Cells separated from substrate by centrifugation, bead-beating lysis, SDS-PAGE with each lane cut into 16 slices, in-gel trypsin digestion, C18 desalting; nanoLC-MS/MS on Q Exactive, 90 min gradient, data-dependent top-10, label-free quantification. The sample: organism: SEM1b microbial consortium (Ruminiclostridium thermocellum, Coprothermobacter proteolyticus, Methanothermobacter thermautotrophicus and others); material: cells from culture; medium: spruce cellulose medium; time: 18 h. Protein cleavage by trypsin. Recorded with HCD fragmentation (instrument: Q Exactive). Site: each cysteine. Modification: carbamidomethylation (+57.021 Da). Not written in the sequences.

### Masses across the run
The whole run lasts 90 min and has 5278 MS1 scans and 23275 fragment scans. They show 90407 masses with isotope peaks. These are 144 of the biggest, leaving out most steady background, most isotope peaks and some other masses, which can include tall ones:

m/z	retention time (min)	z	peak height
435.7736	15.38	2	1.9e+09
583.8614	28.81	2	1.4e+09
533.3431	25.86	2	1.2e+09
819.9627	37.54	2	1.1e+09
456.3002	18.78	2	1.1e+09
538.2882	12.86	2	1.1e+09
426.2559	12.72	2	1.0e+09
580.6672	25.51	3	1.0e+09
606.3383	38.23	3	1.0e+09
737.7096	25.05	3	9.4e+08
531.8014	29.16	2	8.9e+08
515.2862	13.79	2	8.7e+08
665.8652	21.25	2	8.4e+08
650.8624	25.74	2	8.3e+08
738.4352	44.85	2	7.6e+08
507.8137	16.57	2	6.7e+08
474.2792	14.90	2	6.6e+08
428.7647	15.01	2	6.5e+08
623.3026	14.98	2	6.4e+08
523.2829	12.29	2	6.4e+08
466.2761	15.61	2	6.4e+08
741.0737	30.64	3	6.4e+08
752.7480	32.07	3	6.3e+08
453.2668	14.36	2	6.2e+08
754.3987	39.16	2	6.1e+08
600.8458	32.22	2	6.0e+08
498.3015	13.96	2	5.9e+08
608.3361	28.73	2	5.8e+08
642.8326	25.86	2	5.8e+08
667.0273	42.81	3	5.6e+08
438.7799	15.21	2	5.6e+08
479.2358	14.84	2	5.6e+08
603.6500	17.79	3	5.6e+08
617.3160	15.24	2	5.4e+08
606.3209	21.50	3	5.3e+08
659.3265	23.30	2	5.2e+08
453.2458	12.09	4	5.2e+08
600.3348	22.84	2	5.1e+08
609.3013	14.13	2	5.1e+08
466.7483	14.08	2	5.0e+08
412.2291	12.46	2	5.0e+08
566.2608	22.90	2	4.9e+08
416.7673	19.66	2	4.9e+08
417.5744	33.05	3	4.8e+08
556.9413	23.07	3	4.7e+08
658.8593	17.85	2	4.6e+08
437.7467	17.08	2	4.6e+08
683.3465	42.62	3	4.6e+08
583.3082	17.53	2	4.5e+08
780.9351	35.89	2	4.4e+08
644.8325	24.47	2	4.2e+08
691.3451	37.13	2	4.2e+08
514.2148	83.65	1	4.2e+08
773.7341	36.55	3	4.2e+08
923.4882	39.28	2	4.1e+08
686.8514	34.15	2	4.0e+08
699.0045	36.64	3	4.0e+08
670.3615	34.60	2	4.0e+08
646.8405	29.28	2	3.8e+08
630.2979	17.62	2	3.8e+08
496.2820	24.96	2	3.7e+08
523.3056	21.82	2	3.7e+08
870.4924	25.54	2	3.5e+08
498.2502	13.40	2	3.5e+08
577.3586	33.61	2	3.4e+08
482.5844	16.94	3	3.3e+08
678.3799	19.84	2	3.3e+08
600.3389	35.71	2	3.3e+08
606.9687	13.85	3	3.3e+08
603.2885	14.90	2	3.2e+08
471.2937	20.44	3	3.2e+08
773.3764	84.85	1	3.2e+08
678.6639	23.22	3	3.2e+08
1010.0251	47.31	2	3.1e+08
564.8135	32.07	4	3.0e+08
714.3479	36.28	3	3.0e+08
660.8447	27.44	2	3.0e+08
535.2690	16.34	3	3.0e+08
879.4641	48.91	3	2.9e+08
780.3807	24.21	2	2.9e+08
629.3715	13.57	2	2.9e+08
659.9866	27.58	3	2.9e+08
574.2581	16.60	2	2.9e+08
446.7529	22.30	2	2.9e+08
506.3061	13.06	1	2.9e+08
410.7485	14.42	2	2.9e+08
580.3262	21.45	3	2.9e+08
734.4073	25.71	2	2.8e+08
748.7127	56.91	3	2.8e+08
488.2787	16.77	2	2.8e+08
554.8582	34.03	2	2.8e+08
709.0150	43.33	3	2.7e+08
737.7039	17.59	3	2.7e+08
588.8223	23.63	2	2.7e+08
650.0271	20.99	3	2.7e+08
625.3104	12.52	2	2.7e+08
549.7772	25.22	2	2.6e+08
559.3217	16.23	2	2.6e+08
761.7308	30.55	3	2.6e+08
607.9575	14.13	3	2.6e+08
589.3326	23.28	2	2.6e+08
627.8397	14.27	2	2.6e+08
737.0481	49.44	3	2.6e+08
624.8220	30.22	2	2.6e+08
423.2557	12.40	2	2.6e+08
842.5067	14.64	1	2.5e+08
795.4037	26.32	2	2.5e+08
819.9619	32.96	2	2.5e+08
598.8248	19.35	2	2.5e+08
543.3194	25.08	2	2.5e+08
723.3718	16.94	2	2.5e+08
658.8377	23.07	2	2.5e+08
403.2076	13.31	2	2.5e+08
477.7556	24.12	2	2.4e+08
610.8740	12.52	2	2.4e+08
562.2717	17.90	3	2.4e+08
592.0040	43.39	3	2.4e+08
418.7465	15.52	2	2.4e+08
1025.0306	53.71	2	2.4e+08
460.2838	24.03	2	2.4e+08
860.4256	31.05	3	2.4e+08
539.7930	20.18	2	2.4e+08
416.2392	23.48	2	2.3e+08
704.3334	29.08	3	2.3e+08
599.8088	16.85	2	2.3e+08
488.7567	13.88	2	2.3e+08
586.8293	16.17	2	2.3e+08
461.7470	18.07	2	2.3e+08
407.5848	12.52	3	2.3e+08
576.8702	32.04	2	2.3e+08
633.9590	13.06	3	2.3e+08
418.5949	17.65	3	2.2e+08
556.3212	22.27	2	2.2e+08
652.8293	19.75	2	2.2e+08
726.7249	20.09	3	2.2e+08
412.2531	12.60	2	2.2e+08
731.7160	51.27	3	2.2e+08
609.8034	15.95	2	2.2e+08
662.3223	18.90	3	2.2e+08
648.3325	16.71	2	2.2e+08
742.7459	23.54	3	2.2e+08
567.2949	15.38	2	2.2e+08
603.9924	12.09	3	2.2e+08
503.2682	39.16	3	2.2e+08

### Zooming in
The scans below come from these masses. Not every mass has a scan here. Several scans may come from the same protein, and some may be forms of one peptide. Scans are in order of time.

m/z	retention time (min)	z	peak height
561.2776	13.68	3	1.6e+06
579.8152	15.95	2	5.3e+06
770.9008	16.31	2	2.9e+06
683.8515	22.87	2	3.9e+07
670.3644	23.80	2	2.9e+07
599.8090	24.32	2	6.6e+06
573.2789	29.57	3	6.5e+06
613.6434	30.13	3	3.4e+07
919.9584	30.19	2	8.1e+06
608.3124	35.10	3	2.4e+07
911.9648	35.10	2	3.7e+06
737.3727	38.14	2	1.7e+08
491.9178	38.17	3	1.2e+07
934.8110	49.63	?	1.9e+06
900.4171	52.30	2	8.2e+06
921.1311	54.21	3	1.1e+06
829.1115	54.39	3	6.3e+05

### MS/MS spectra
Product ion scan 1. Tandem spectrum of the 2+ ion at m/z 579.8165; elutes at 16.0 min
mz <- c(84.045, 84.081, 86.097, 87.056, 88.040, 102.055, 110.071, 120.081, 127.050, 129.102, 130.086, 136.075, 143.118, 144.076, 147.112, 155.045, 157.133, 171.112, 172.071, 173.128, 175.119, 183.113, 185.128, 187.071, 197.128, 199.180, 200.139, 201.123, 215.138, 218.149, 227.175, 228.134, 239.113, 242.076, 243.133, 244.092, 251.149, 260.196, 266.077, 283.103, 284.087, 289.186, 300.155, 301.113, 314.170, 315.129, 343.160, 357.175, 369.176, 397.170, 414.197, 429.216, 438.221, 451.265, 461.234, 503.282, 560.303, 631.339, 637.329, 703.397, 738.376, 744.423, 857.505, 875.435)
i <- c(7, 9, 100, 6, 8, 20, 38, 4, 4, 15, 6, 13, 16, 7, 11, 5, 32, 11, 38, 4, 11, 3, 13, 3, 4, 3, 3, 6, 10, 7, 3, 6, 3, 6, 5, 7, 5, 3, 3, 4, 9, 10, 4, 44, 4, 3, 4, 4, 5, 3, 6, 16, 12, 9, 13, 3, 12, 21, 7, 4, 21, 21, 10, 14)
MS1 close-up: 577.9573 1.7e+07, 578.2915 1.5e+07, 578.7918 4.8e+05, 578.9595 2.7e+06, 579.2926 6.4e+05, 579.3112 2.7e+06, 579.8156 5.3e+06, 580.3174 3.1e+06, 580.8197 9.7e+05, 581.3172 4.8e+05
Matched peaks:
84.05: imm(E-H2O)
84.08: imm(K-NH3)
86.10: imm(L/I)
87.06: a(1)
88.04: imm(D)
102.06: imm(E)
129.10: y(1)-H2O
130.09: y(1)-NH3
144.08: a(2)
147.11: y(1)
155.05: b(2)-NH3
157.13: LA-CO internal
172.07: b(2)
185.13: LA internal
187.07: GE internal
199.18: IL-CO internal
200.14: y(2)-H2O
201.12: y(2)-NH3
215.14: EI-CO internal
218.15: y(2)
227.18: IL internal
228.13: AVG internal
243.13: EI internal
244.09: GDA internal
283.10: b(3)-H2O
284.09: b(3)-NH3
289.19: y(3)
300.16: GEI internal
301.11: b(3)
315.13: GDAA internal
343.16: AVGD internal
397.17: b(4)-NH3
414.20: b(4)
461.23: y(5)
560.30: y(6)
631.34: y(7)
744.42: y(8)
857.51: y(9)
Best candidate: NGEILAVGDAAK with an M+1 precursor, probability 0.90
Likely also present: GLIHTADYLR [z=2] - b(2) 171.11, y(1) 175.12, y(3) 451.27, y(5) 637.33, y(6) 738.38, y(7) 875.44

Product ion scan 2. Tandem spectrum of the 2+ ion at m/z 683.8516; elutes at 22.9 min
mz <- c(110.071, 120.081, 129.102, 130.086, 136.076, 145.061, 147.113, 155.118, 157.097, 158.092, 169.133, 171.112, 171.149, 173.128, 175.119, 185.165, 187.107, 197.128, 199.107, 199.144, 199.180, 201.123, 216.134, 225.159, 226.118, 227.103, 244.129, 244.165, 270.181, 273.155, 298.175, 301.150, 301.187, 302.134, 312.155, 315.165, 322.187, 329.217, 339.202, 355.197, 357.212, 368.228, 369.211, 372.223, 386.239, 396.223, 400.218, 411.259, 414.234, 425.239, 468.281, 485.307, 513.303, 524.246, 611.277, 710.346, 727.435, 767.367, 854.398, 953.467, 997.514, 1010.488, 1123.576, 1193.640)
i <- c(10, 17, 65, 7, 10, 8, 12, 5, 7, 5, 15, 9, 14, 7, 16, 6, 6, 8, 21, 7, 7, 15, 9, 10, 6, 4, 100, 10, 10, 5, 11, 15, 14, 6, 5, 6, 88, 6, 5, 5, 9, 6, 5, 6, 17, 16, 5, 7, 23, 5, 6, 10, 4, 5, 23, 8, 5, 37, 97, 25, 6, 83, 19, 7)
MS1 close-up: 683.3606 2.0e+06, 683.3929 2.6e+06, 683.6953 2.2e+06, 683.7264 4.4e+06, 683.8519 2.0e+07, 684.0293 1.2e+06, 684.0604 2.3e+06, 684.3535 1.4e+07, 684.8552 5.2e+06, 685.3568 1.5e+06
Matched peaks:
120.08: imm(F)
129.10: GV-CO internal
145.06: b(2)
157.10: GV internal
158.09: y(1)-NH3
171.11: LG internal
175.12: y(1)
187.11: VS internal
216.13: a(3)
226.12: b(3)-H2O
244.13: b(3)
270.18: GVL internal
301.15: GVSG internal
322.19: y(2)
329.22: a(4)
339.20: b(4)-H2O
357.21: b(4)
386.24: a(5)
396.22: b(5)-H2O
414.23: b(5)
485.31: a(6)
513.30: b(6)
524.25: y(4)
611.28: y(5)
710.35: y(6)
767.37: y(7)
854.40: y(8)
953.47: y(9)
1010.49: y(10)
1123.58: y(11)
Best candidate: SGVLGVSGVSSDFR, probability 0.75

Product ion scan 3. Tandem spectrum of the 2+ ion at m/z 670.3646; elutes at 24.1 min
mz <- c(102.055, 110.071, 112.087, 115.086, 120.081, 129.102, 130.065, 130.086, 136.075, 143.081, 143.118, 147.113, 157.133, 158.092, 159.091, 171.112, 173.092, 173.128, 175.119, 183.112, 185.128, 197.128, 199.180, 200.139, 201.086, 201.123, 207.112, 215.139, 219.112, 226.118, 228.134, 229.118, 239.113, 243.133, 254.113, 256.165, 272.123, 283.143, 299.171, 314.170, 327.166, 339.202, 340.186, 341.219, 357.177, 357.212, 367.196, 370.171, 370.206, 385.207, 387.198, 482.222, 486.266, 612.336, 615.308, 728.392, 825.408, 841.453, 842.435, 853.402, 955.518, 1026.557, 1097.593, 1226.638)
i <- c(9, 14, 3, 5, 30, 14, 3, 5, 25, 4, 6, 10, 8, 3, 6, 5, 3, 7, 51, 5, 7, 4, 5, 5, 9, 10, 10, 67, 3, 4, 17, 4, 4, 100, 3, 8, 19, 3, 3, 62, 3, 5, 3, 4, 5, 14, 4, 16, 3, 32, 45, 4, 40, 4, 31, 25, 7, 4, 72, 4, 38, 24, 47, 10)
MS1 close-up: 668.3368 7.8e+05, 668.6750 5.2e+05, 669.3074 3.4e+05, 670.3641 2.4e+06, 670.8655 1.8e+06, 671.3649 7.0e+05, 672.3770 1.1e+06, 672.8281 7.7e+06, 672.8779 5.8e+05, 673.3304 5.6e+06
Matched peaks:
102.06: imm(E)
112.09: imm(R-NH3)
115.09: AA-CO internal
143.08: AA internal
157.13: AI-CO internal
158.09: y(1)-NH3
173.09: EA-CO internal
175.12: y(1)
185.13: AI internal
200.14: IN-CO internal
201.09: EA internal
215.14: a(2)
228.13: IN internal
243.13: b(2)
254.11: EAA-H2O internal
256.17: AAI internal
272.12: EAA internal
299.17: AIN internal
314.17: b(3)
341.22: INL internal
357.18: NLE internal
357.21: a(4)
367.20: b(4)-H2O
370.21: AAIN internal
385.21: b(4)
486.27: y(4)
612.34: b(6)
615.31: y(5)
728.39: y(6)
825.41: y(7)-NH3
842.44: y(7)
955.52: y(8)
1026.56: y(9)
1097.59: y(10)
1226.64: y(11)
Best candidate: IEAAINLEE(+14.02)PAR, probability 0.85

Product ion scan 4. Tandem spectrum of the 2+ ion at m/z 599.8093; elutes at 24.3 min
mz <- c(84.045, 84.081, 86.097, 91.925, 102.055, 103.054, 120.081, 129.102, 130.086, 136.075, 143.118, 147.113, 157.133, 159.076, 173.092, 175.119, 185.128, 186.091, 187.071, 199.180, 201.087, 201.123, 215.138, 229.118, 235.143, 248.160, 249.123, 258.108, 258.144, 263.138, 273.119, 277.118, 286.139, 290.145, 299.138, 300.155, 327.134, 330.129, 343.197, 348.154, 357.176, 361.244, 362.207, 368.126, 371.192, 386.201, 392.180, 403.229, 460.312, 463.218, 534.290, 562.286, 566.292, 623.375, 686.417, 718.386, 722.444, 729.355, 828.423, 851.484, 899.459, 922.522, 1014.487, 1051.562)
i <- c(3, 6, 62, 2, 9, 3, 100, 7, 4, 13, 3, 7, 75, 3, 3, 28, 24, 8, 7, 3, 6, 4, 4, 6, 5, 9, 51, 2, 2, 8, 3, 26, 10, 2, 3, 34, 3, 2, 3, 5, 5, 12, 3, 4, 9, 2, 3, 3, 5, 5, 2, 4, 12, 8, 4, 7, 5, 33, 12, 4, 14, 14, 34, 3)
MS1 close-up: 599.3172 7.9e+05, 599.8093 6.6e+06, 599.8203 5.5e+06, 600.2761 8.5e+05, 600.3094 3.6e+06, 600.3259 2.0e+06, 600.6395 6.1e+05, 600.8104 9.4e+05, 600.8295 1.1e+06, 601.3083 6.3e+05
Matched peaks:
86.10: imm(L/I)
136.08: imm(Y)
157.13: a(2)
159.08: DA-CO internal
175.12: y(1)
185.13: b(2)
187.07: DA internal
201.12: ID-CO internal
229.12: ID internal
235.14: VY-CO internal
263.14: VY internal
273.12: y(2)-NH3
286.14: DAV internal
290.15: y(2)
299.14: YY-CO internal
300.16: b(3)
327.13: YY internal
343.20: a(4)
371.19: b(4)
386.20: y(3)-NH3
392.18: YLD internal
403.23: y(3)
566.29: y(4)
729.36: y(5)
828.42: y(6)
899.46: y(7)
1014.49: y(8)
Best candidate: AIDAVYYLDR, probability 0.99
Likely also present: FEAEVYVLTK [z=2] - y(1) 147.11, y(2) 248.16, b(2) 277.12, b(3) 348.15, y(3) 361.24, y(4) 460.31, y(5) 623.38, y(6) 722.44, y(7) 851.48, y(8) 922.52, y(9) 1051.56

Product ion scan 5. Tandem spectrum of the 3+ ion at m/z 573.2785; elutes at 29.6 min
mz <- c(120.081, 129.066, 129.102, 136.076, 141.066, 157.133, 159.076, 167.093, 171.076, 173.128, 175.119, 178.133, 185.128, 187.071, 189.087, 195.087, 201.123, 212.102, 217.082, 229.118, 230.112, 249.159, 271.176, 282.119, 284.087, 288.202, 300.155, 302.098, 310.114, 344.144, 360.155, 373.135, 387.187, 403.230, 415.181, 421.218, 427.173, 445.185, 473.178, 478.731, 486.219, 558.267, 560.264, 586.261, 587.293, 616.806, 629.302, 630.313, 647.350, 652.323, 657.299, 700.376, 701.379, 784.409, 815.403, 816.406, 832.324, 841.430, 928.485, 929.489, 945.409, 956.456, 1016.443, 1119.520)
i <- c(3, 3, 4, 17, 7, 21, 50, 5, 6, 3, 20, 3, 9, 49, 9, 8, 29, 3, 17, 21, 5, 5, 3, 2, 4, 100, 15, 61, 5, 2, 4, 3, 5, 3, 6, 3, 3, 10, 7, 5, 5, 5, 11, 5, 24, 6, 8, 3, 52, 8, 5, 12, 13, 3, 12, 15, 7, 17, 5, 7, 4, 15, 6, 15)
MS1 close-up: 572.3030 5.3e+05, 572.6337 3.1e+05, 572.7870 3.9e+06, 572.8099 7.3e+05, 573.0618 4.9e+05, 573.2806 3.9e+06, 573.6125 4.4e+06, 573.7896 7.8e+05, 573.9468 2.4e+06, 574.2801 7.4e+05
Matched peaks:
120.08: imm(F)
136.08: imm(Y)
157.13: IA-CO internal
159.08: a(2)
167.09: GH-CO internal
175.12: y(1)
185.13: IA internal
187.07: b(2)
195.09: GH internal
201.12: DI-CO internal
229.12: DI internal
271.18: y(2)-NH3
284.09: b(3)-H2O
288.20: y(2)
300.16: ADI internal
302.10: b(3)
310.11: DGH internal
360.16: PFD internal
387.19: a(4)
403.23: y(3)
415.18: b(4)
421.22: y(7)(2+)
473.18: YDGH internal
478.73: y(8)(2+)
486.22: b(5)
560.26: y(9)(2+)
616.81: y(10)(2+)
647.35: y(5)
652.32: y(11)(2+)
784.41: y(6)
841.43: y(7)
956.46: y(8)
1119.52: y(9)
Best candidate: DADIAIYDGHPFDIR, probability 0.99
Likely also present: TDIDLPWER [z=2] - b(2) 217.08, y(4) 587.29, y(5) 700.38, y(6) 815.40, y(7) 928.49

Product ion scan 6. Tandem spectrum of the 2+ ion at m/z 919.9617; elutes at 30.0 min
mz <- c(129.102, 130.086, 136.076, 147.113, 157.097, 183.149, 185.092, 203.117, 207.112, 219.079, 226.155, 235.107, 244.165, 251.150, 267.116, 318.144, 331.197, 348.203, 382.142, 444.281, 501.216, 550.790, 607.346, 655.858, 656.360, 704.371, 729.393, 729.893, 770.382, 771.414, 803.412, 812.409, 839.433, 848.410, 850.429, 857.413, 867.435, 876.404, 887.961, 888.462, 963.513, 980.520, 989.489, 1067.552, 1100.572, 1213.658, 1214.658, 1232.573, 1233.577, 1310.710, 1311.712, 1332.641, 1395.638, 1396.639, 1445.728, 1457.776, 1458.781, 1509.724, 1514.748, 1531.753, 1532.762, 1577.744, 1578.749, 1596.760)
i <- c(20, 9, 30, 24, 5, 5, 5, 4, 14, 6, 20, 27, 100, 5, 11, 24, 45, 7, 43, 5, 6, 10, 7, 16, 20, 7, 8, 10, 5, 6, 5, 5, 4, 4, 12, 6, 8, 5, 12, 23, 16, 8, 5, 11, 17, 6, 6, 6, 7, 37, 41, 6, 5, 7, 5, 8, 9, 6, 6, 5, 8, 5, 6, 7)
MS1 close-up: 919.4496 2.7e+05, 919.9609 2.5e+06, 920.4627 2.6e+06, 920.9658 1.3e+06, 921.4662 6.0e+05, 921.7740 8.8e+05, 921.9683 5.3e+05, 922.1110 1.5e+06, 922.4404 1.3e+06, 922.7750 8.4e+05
Matched peaks:
129.10: y(1)-H2O
130.09: y(1)-NH3
136.08: imm(Y)
147.11: y(1)
157.10: SP-CO internal
185.09: SP internal
207.11: a(2)
219.08: AM(+15.99) internal
226.16: y(2)-H2O
235.11: b(2)
244.17: y(2)
251.15: LH internal
318.14: b(3)-CH4SO
331.20: y(3)
348.20: PLH internal
382.14: b(3)
444.28: y(4)
550.79: y(9)(2+)
607.35: y(5)
655.86: y(11)(2+)
656.36: y(11)(2+) 13C
704.37: PLHLNE internal
729.39: y(12)(2+)
729.89: y(12)(2+) 13C
812.41: b(7)-CH4SO
848.41: a(7)
850.43: y(7)
876.40: b(7)
887.96: precursor-CH4SO(2+)
888.46: precursor-CH4SO(2+) 13C
963.51: y(8)
989.49: b(8)
1100.57: y(9)
1213.66: y(10)
1214.66: y(10) 13C
1232.57: b(10)
1233.58: b(10) 13C
1310.71: y(11)
1311.71: y(11) 13C
1395.64: b(11)
1396.64: b(11) 13C
1457.78: y(12)
1458.78: y(12) 13C
1531.75: b(13)-CH4SO
1532.76: b(13)-CH4SO 13C
1577.74: b(13)-H2O
1578.75: b(13)-H2O 13C
Best candidate: YAM(+15.99)FPLHLNEYLSPK, probability 0.99

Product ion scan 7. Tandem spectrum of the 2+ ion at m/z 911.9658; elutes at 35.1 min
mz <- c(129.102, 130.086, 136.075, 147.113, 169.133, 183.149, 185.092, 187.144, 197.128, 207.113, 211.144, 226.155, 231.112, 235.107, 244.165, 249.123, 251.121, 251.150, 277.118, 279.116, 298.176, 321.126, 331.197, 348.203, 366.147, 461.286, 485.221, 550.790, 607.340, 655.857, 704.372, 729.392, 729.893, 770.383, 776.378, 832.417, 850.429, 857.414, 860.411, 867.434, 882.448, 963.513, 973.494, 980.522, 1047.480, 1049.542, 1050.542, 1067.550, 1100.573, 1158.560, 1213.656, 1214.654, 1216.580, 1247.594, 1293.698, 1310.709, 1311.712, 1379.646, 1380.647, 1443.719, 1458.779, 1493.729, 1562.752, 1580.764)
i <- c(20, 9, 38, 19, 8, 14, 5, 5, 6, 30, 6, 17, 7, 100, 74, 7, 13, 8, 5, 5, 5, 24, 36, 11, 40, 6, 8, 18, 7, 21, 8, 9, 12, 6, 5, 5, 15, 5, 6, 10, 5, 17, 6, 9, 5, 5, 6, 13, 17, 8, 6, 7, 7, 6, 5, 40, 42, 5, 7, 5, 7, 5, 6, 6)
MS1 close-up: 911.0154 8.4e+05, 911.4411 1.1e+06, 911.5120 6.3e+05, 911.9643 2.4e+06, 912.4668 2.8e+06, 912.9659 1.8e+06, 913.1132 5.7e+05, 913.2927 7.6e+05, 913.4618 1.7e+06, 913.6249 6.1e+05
Against scan 6, the neutral mass is about 15.99 Da lighter. Recurring here: scan 6's y(7), y(8), y(9), y(9)(2+), y(10), y(11), y(11)(2+) and y(12)(2+). Shifted by that mass: that scan's b(3) to 366.15, b(7) to 860.41, b(8) to 973.49, b(10) to 1216.58, b(11) to 1379.65.
Matched peaks:
129.10: y(1)-H2O
130.09: y(1)-NH3
136.08: imm(Y)
147.11: y(1)
183.15: PL-CO internal
185.09: SP internal
207.11: a(2)
211.14: PL internal
226.16: y(2)-H2O
235.11: b(2)
244.17: y(2)
251.12: MF-CO internal
251.15: LH internal
279.12: MF internal
298.18: LSP internal
331.20: y(3)
348.20: PLH internal
366.15: b(3)
461.29: PLHL internal
550.79: y(9)(2+)
607.34: y(5)
655.86: y(11)(2+)
704.37: PLHLNE internal
729.39: y(12)(2+)
729.89: y(12)(2+) 13C
832.42: y(7)-H2O
850.43: y(7)
860.41: b(7)
963.51: y(8)
973.49: b(8)
1100.57: y(9)
1213.66: y(10)
1214.65: y(10) 13C
1216.58: b(10)
1310.71: y(11)
1311.71: y(11) 13C
1379.65: b(11)
1380.65: b(11) 13C
Best candidate: YAMFPLHLNEYLSPK, probability 0.99

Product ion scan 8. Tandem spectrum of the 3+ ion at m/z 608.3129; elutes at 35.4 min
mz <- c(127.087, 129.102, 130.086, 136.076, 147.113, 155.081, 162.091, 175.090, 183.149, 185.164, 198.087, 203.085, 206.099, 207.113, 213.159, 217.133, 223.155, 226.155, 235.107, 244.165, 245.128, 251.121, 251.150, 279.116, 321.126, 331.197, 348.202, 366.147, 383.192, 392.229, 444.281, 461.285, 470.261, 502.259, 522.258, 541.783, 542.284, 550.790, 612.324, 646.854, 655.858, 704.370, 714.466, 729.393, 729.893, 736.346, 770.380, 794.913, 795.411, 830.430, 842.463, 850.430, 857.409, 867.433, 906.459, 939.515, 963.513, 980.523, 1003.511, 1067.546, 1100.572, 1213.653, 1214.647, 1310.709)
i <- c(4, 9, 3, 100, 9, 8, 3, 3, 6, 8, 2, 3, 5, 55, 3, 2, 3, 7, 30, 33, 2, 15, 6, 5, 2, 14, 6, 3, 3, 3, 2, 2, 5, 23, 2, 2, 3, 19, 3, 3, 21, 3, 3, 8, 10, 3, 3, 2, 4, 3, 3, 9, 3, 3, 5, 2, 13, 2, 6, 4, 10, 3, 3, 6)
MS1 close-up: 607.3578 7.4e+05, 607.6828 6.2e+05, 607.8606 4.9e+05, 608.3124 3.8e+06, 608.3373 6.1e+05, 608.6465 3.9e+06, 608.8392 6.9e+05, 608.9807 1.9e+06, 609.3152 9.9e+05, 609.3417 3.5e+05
The same neutral mass as scan 7, at another charge and at about the same time. Recurring here: that scan's y(7), y(8), y(9), y(9)(2+), y(10), y(11), y(11)(2+) and y(12)(2+).
Matched peaks:
129.10: y(1)-H2O
130.09: y(1)-NH3
136.08: imm(Y)
147.11: y(1)
175.09: AM-CO internal
203.09: AM internal
207.11: a(2)
217.13: FP-CO internal
223.16: LH-CO internal
226.16: y(2)-H2O
235.11: b(2)
244.17: y(2)
245.13: FP internal
251.12: MF-CO internal
251.15: LH internal
279.12: MF internal
331.20: y(3)
348.20: PLH internal
366.15: b(3)
444.28: y(4)
461.29: PLHL internal
541.78: y(9)-H2O(2+)
542.28: y(9)-H2O(2+) 13C
550.79: y(9)(2+)
646.85: y(11)-H2O(2+)
655.86: y(11)(2+)
704.37: PLHLNE internal
729.39: y(12)(2+)
729.89: y(12)(2+) 13C
794.91: y(13)(2+)
795.41: y(13)(2+) 13C
830.43: y(14)(2+)
850.43: y(7)
963.51: y(8)
1100.57: y(9)
1213.65: y(10)
1214.65: y(10) 13C
1310.71: y(11)
Best candidate: YAMFPLHLNEYLSPK, probability 0.99

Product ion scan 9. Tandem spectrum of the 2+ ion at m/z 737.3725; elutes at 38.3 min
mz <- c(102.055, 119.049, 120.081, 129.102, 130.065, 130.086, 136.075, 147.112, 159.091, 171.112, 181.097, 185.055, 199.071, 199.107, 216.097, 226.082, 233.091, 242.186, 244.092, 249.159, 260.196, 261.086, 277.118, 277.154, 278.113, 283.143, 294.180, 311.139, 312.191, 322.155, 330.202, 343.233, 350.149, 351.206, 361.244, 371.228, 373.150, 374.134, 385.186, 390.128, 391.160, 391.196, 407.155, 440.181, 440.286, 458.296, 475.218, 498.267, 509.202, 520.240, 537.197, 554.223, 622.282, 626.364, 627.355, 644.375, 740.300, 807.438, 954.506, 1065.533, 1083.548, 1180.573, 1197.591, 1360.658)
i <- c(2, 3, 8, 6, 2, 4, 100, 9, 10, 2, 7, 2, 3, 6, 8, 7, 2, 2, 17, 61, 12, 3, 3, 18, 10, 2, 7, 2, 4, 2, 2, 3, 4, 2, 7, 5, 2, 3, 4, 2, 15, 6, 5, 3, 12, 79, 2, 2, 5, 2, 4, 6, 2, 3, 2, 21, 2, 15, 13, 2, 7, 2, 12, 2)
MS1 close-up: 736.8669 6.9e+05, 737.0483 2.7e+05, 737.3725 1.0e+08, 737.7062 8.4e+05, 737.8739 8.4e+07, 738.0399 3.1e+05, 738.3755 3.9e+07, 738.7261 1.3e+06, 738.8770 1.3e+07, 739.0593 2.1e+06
Matched peaks:
102.06: imm(E)
120.08: imm(F)
129.10: y(1)-H2O
130.09: y(1)-NH3
136.08: imm(Y)
147.11: y(1)
159.09: imm(W)
171.11: PT-CO internal
181.10: PT-H2O internal
199.11: PT internal
216.10: NE-CO internal
226.08: NE-H2O internal
242.19: y(2)-H2O
244.09: NE internal
249.16: a(2)
260.20: y(2)
277.12: EF internal
277.15: b(2)
278.11: YN internal
283.14: FY-CO internal
294.18: PTL-H2O internal
311.14: FY internal
312.19: PTL internal
322.16: YW-CO internal
343.23: y(3)-H2O
350.15: YW internal
361.24: y(3)
373.15: NEF-H2O internal
385.19: WPT internal
391.16: NEF internal
391.20: b(3)
407.16: YNE internal
440.18: EFY internal
440.29: y(4)-H2O
458.30: y(4)
498.27: WPTL internal
520.24: b(4)
554.22: YNEF internal
626.36: y(5)-H2O
644.38: y(5)
807.44: y(6)
954.51: y(7)
1065.53: y(8)-H2O
1083.55: y(8)
1180.57: y(9)-NH3
1197.59: y(9)
1360.66: y(10)
Best candidate: LYNEFYWPTLK, probability 0.99

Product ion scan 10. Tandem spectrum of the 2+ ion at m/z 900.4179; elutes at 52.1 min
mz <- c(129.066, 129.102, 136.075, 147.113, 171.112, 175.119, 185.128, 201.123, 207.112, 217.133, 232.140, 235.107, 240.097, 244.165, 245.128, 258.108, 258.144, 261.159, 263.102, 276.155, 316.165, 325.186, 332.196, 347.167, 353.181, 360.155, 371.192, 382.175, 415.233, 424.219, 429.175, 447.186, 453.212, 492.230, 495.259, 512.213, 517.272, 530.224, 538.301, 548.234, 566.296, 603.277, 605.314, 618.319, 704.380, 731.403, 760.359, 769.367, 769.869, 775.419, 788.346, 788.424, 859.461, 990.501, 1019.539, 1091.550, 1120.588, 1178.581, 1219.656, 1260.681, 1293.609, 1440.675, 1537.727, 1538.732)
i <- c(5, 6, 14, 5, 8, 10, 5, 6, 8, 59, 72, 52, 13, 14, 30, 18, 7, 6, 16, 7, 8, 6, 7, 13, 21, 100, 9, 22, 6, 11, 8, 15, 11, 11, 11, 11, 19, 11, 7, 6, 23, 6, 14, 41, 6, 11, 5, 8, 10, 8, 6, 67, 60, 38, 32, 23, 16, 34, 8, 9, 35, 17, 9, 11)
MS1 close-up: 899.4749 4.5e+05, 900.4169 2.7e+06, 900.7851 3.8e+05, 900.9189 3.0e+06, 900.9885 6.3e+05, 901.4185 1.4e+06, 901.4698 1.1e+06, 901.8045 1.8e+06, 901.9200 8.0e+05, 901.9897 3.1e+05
Matched peaks: nothing assigned
Best candidate: none found

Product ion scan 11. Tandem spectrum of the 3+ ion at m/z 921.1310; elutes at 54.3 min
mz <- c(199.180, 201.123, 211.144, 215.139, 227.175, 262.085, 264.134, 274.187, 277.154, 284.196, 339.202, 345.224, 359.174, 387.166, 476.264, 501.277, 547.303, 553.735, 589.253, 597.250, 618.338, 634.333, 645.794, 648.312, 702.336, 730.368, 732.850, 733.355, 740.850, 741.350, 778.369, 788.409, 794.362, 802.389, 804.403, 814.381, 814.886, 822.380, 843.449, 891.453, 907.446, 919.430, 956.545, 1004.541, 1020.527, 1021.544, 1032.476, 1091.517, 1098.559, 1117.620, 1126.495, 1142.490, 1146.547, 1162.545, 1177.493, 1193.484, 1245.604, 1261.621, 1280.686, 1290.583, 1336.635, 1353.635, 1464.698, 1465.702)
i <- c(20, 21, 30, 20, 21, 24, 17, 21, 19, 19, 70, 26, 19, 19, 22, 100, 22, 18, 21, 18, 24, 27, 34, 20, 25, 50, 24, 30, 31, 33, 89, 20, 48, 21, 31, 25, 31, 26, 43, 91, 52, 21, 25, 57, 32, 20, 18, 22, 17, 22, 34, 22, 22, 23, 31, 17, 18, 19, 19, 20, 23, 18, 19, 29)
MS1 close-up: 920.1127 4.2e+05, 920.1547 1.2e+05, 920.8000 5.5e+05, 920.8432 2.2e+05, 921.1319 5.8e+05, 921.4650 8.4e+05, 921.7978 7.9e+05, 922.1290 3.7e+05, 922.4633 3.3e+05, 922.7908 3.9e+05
Matched peaks:
274.19: y(2)
284.20: b(3)
339.20: PIQ internal
345.22: y(3)
476.26: y(4)
547.30: y(5)
618.34: y(6)
740.85: b(13)(2+)
741.35: b(13)(2+) 13C
778.37: y(7)
822.38: b(14)(2+)
891.45: y(8)
1004.54: y(9)
1117.62: y(10)
1142.49: b(10)
1280.69: y(11)
Best candidate: VAIM(+15.99)TDHPCTPIQYLILCAAMAVR with an M+1 precursor, probability 0.95

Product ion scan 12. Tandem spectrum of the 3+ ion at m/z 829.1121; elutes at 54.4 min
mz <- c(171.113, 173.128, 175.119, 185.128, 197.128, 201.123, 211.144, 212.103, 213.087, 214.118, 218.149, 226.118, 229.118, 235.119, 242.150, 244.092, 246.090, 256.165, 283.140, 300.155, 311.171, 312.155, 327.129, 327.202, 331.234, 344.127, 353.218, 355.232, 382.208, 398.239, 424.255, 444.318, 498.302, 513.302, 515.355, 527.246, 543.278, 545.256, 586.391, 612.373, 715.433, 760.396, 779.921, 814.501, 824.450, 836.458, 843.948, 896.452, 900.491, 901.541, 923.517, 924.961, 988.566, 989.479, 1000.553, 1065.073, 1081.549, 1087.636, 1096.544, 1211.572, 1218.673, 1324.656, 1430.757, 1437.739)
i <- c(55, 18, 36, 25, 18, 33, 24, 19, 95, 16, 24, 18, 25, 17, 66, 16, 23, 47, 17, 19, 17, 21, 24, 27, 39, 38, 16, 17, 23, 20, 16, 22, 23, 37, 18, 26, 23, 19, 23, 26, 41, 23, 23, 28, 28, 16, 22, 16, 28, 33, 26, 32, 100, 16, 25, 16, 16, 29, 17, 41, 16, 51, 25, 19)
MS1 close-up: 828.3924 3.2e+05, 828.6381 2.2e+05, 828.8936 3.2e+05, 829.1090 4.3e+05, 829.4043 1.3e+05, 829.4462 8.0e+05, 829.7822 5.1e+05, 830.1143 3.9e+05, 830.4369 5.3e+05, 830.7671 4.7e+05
Matched peaks:
171.11: b(2)
201.12: y(2)-NH3
218.15: y(2)
242.15: b(3)
256.17: AAL internal
300.16: AVE internal
311.17: VNP internal
327.13: NPD internal
331.23: y(3)
344.13: PDM internal
355.23: b(4)
424.26: b(5)-H2O
444.32: y(4)
513.30: b(6)
515.36: y(5)
586.39: y(6)
612.37: b(7)
715.43: y(7)
814.50: y(8)
824.45: b(9)-H2O
901.54: y(9)
923.52: b(10)-H2O
988.57: y(10)
1087.64: y(11)
1218.67: y(12)
1430.76: y(14)
Best candidate: VAALSAVETVNPDMVSSVEAAILAK, probability 0.99

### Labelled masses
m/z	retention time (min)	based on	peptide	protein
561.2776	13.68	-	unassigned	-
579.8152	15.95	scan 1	NGEILAVGDAAK with an M+1 precursor	-
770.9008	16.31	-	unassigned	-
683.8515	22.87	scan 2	SGVLGVSGVSSDFR (uncertain)	-
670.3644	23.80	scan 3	IEAAINLEE(+14.02)PAR	Uroporphyrinogen decarboxylase (URO-D) domain-containing protein (U4QIK4)
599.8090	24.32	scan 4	AIDAVYYLDR	Amidohydrolase (A3DGB9)
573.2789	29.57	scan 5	DADIAIYDGHPFDIR	Amidohydrolase (A3DGB9)
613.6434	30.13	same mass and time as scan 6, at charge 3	YAM(+15.99)FPLHLNEYLSPK	Uroporphyrinogen decarboxylase (URO-D) domain-containing protein (U4QIK4)
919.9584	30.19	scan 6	YAM(+15.99)FPLHLNEYLSPK	Uroporphyrinogen decarboxylase (URO-D) domain-containing protein (U4QIK4)
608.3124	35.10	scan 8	YAMFPLHLNEYLSPK	Uroporphyrinogen decarboxylase (URO-D) domain-containing protein (U4QIK4)
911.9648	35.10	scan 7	YAMFPLHLNEYLSPK	Uroporphyrinogen decarboxylase (URO-D) domain-containing protein (U4QIK4)
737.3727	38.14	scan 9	LYNEFYWPTLK	Uroporphyrinogen decarboxylase (URO-D) domain-containing protein (U4QIK4)
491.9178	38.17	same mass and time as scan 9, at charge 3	LYNEFYWPTLK	Uroporphyrinogen decarboxylase (URO-D) domain-containing protein (U4QIK4)
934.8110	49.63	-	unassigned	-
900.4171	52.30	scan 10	unassigned	-
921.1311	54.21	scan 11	VAIM(+15.99)TDHPCTPIQYLILCAAMAVR with an M+1 precursor	Amidohydrolase (A3DGB9)
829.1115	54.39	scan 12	VAALSAVETVNPDMVSSVEAAILAK	ptb2

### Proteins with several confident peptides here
- Scans 3, 6, 7, 8 and 9: 3 peptides of Uroporphyrinogen decarboxylase (URO-D) domain-containing protein (TEPIRE1_0336, U4QIK4, Tepidanaerobacter acetatoxydans). These scans cover residues 20-31 and 264-289 of its 410 residues.
- Scans 4, 5 and 11: 3 peptides of Amidohydrolase (Cthe_1777, A3DGB9, Acetivibrio thermocellus). These scans cover residues 97-106, 307-330 and 364-378 of its 400 residues.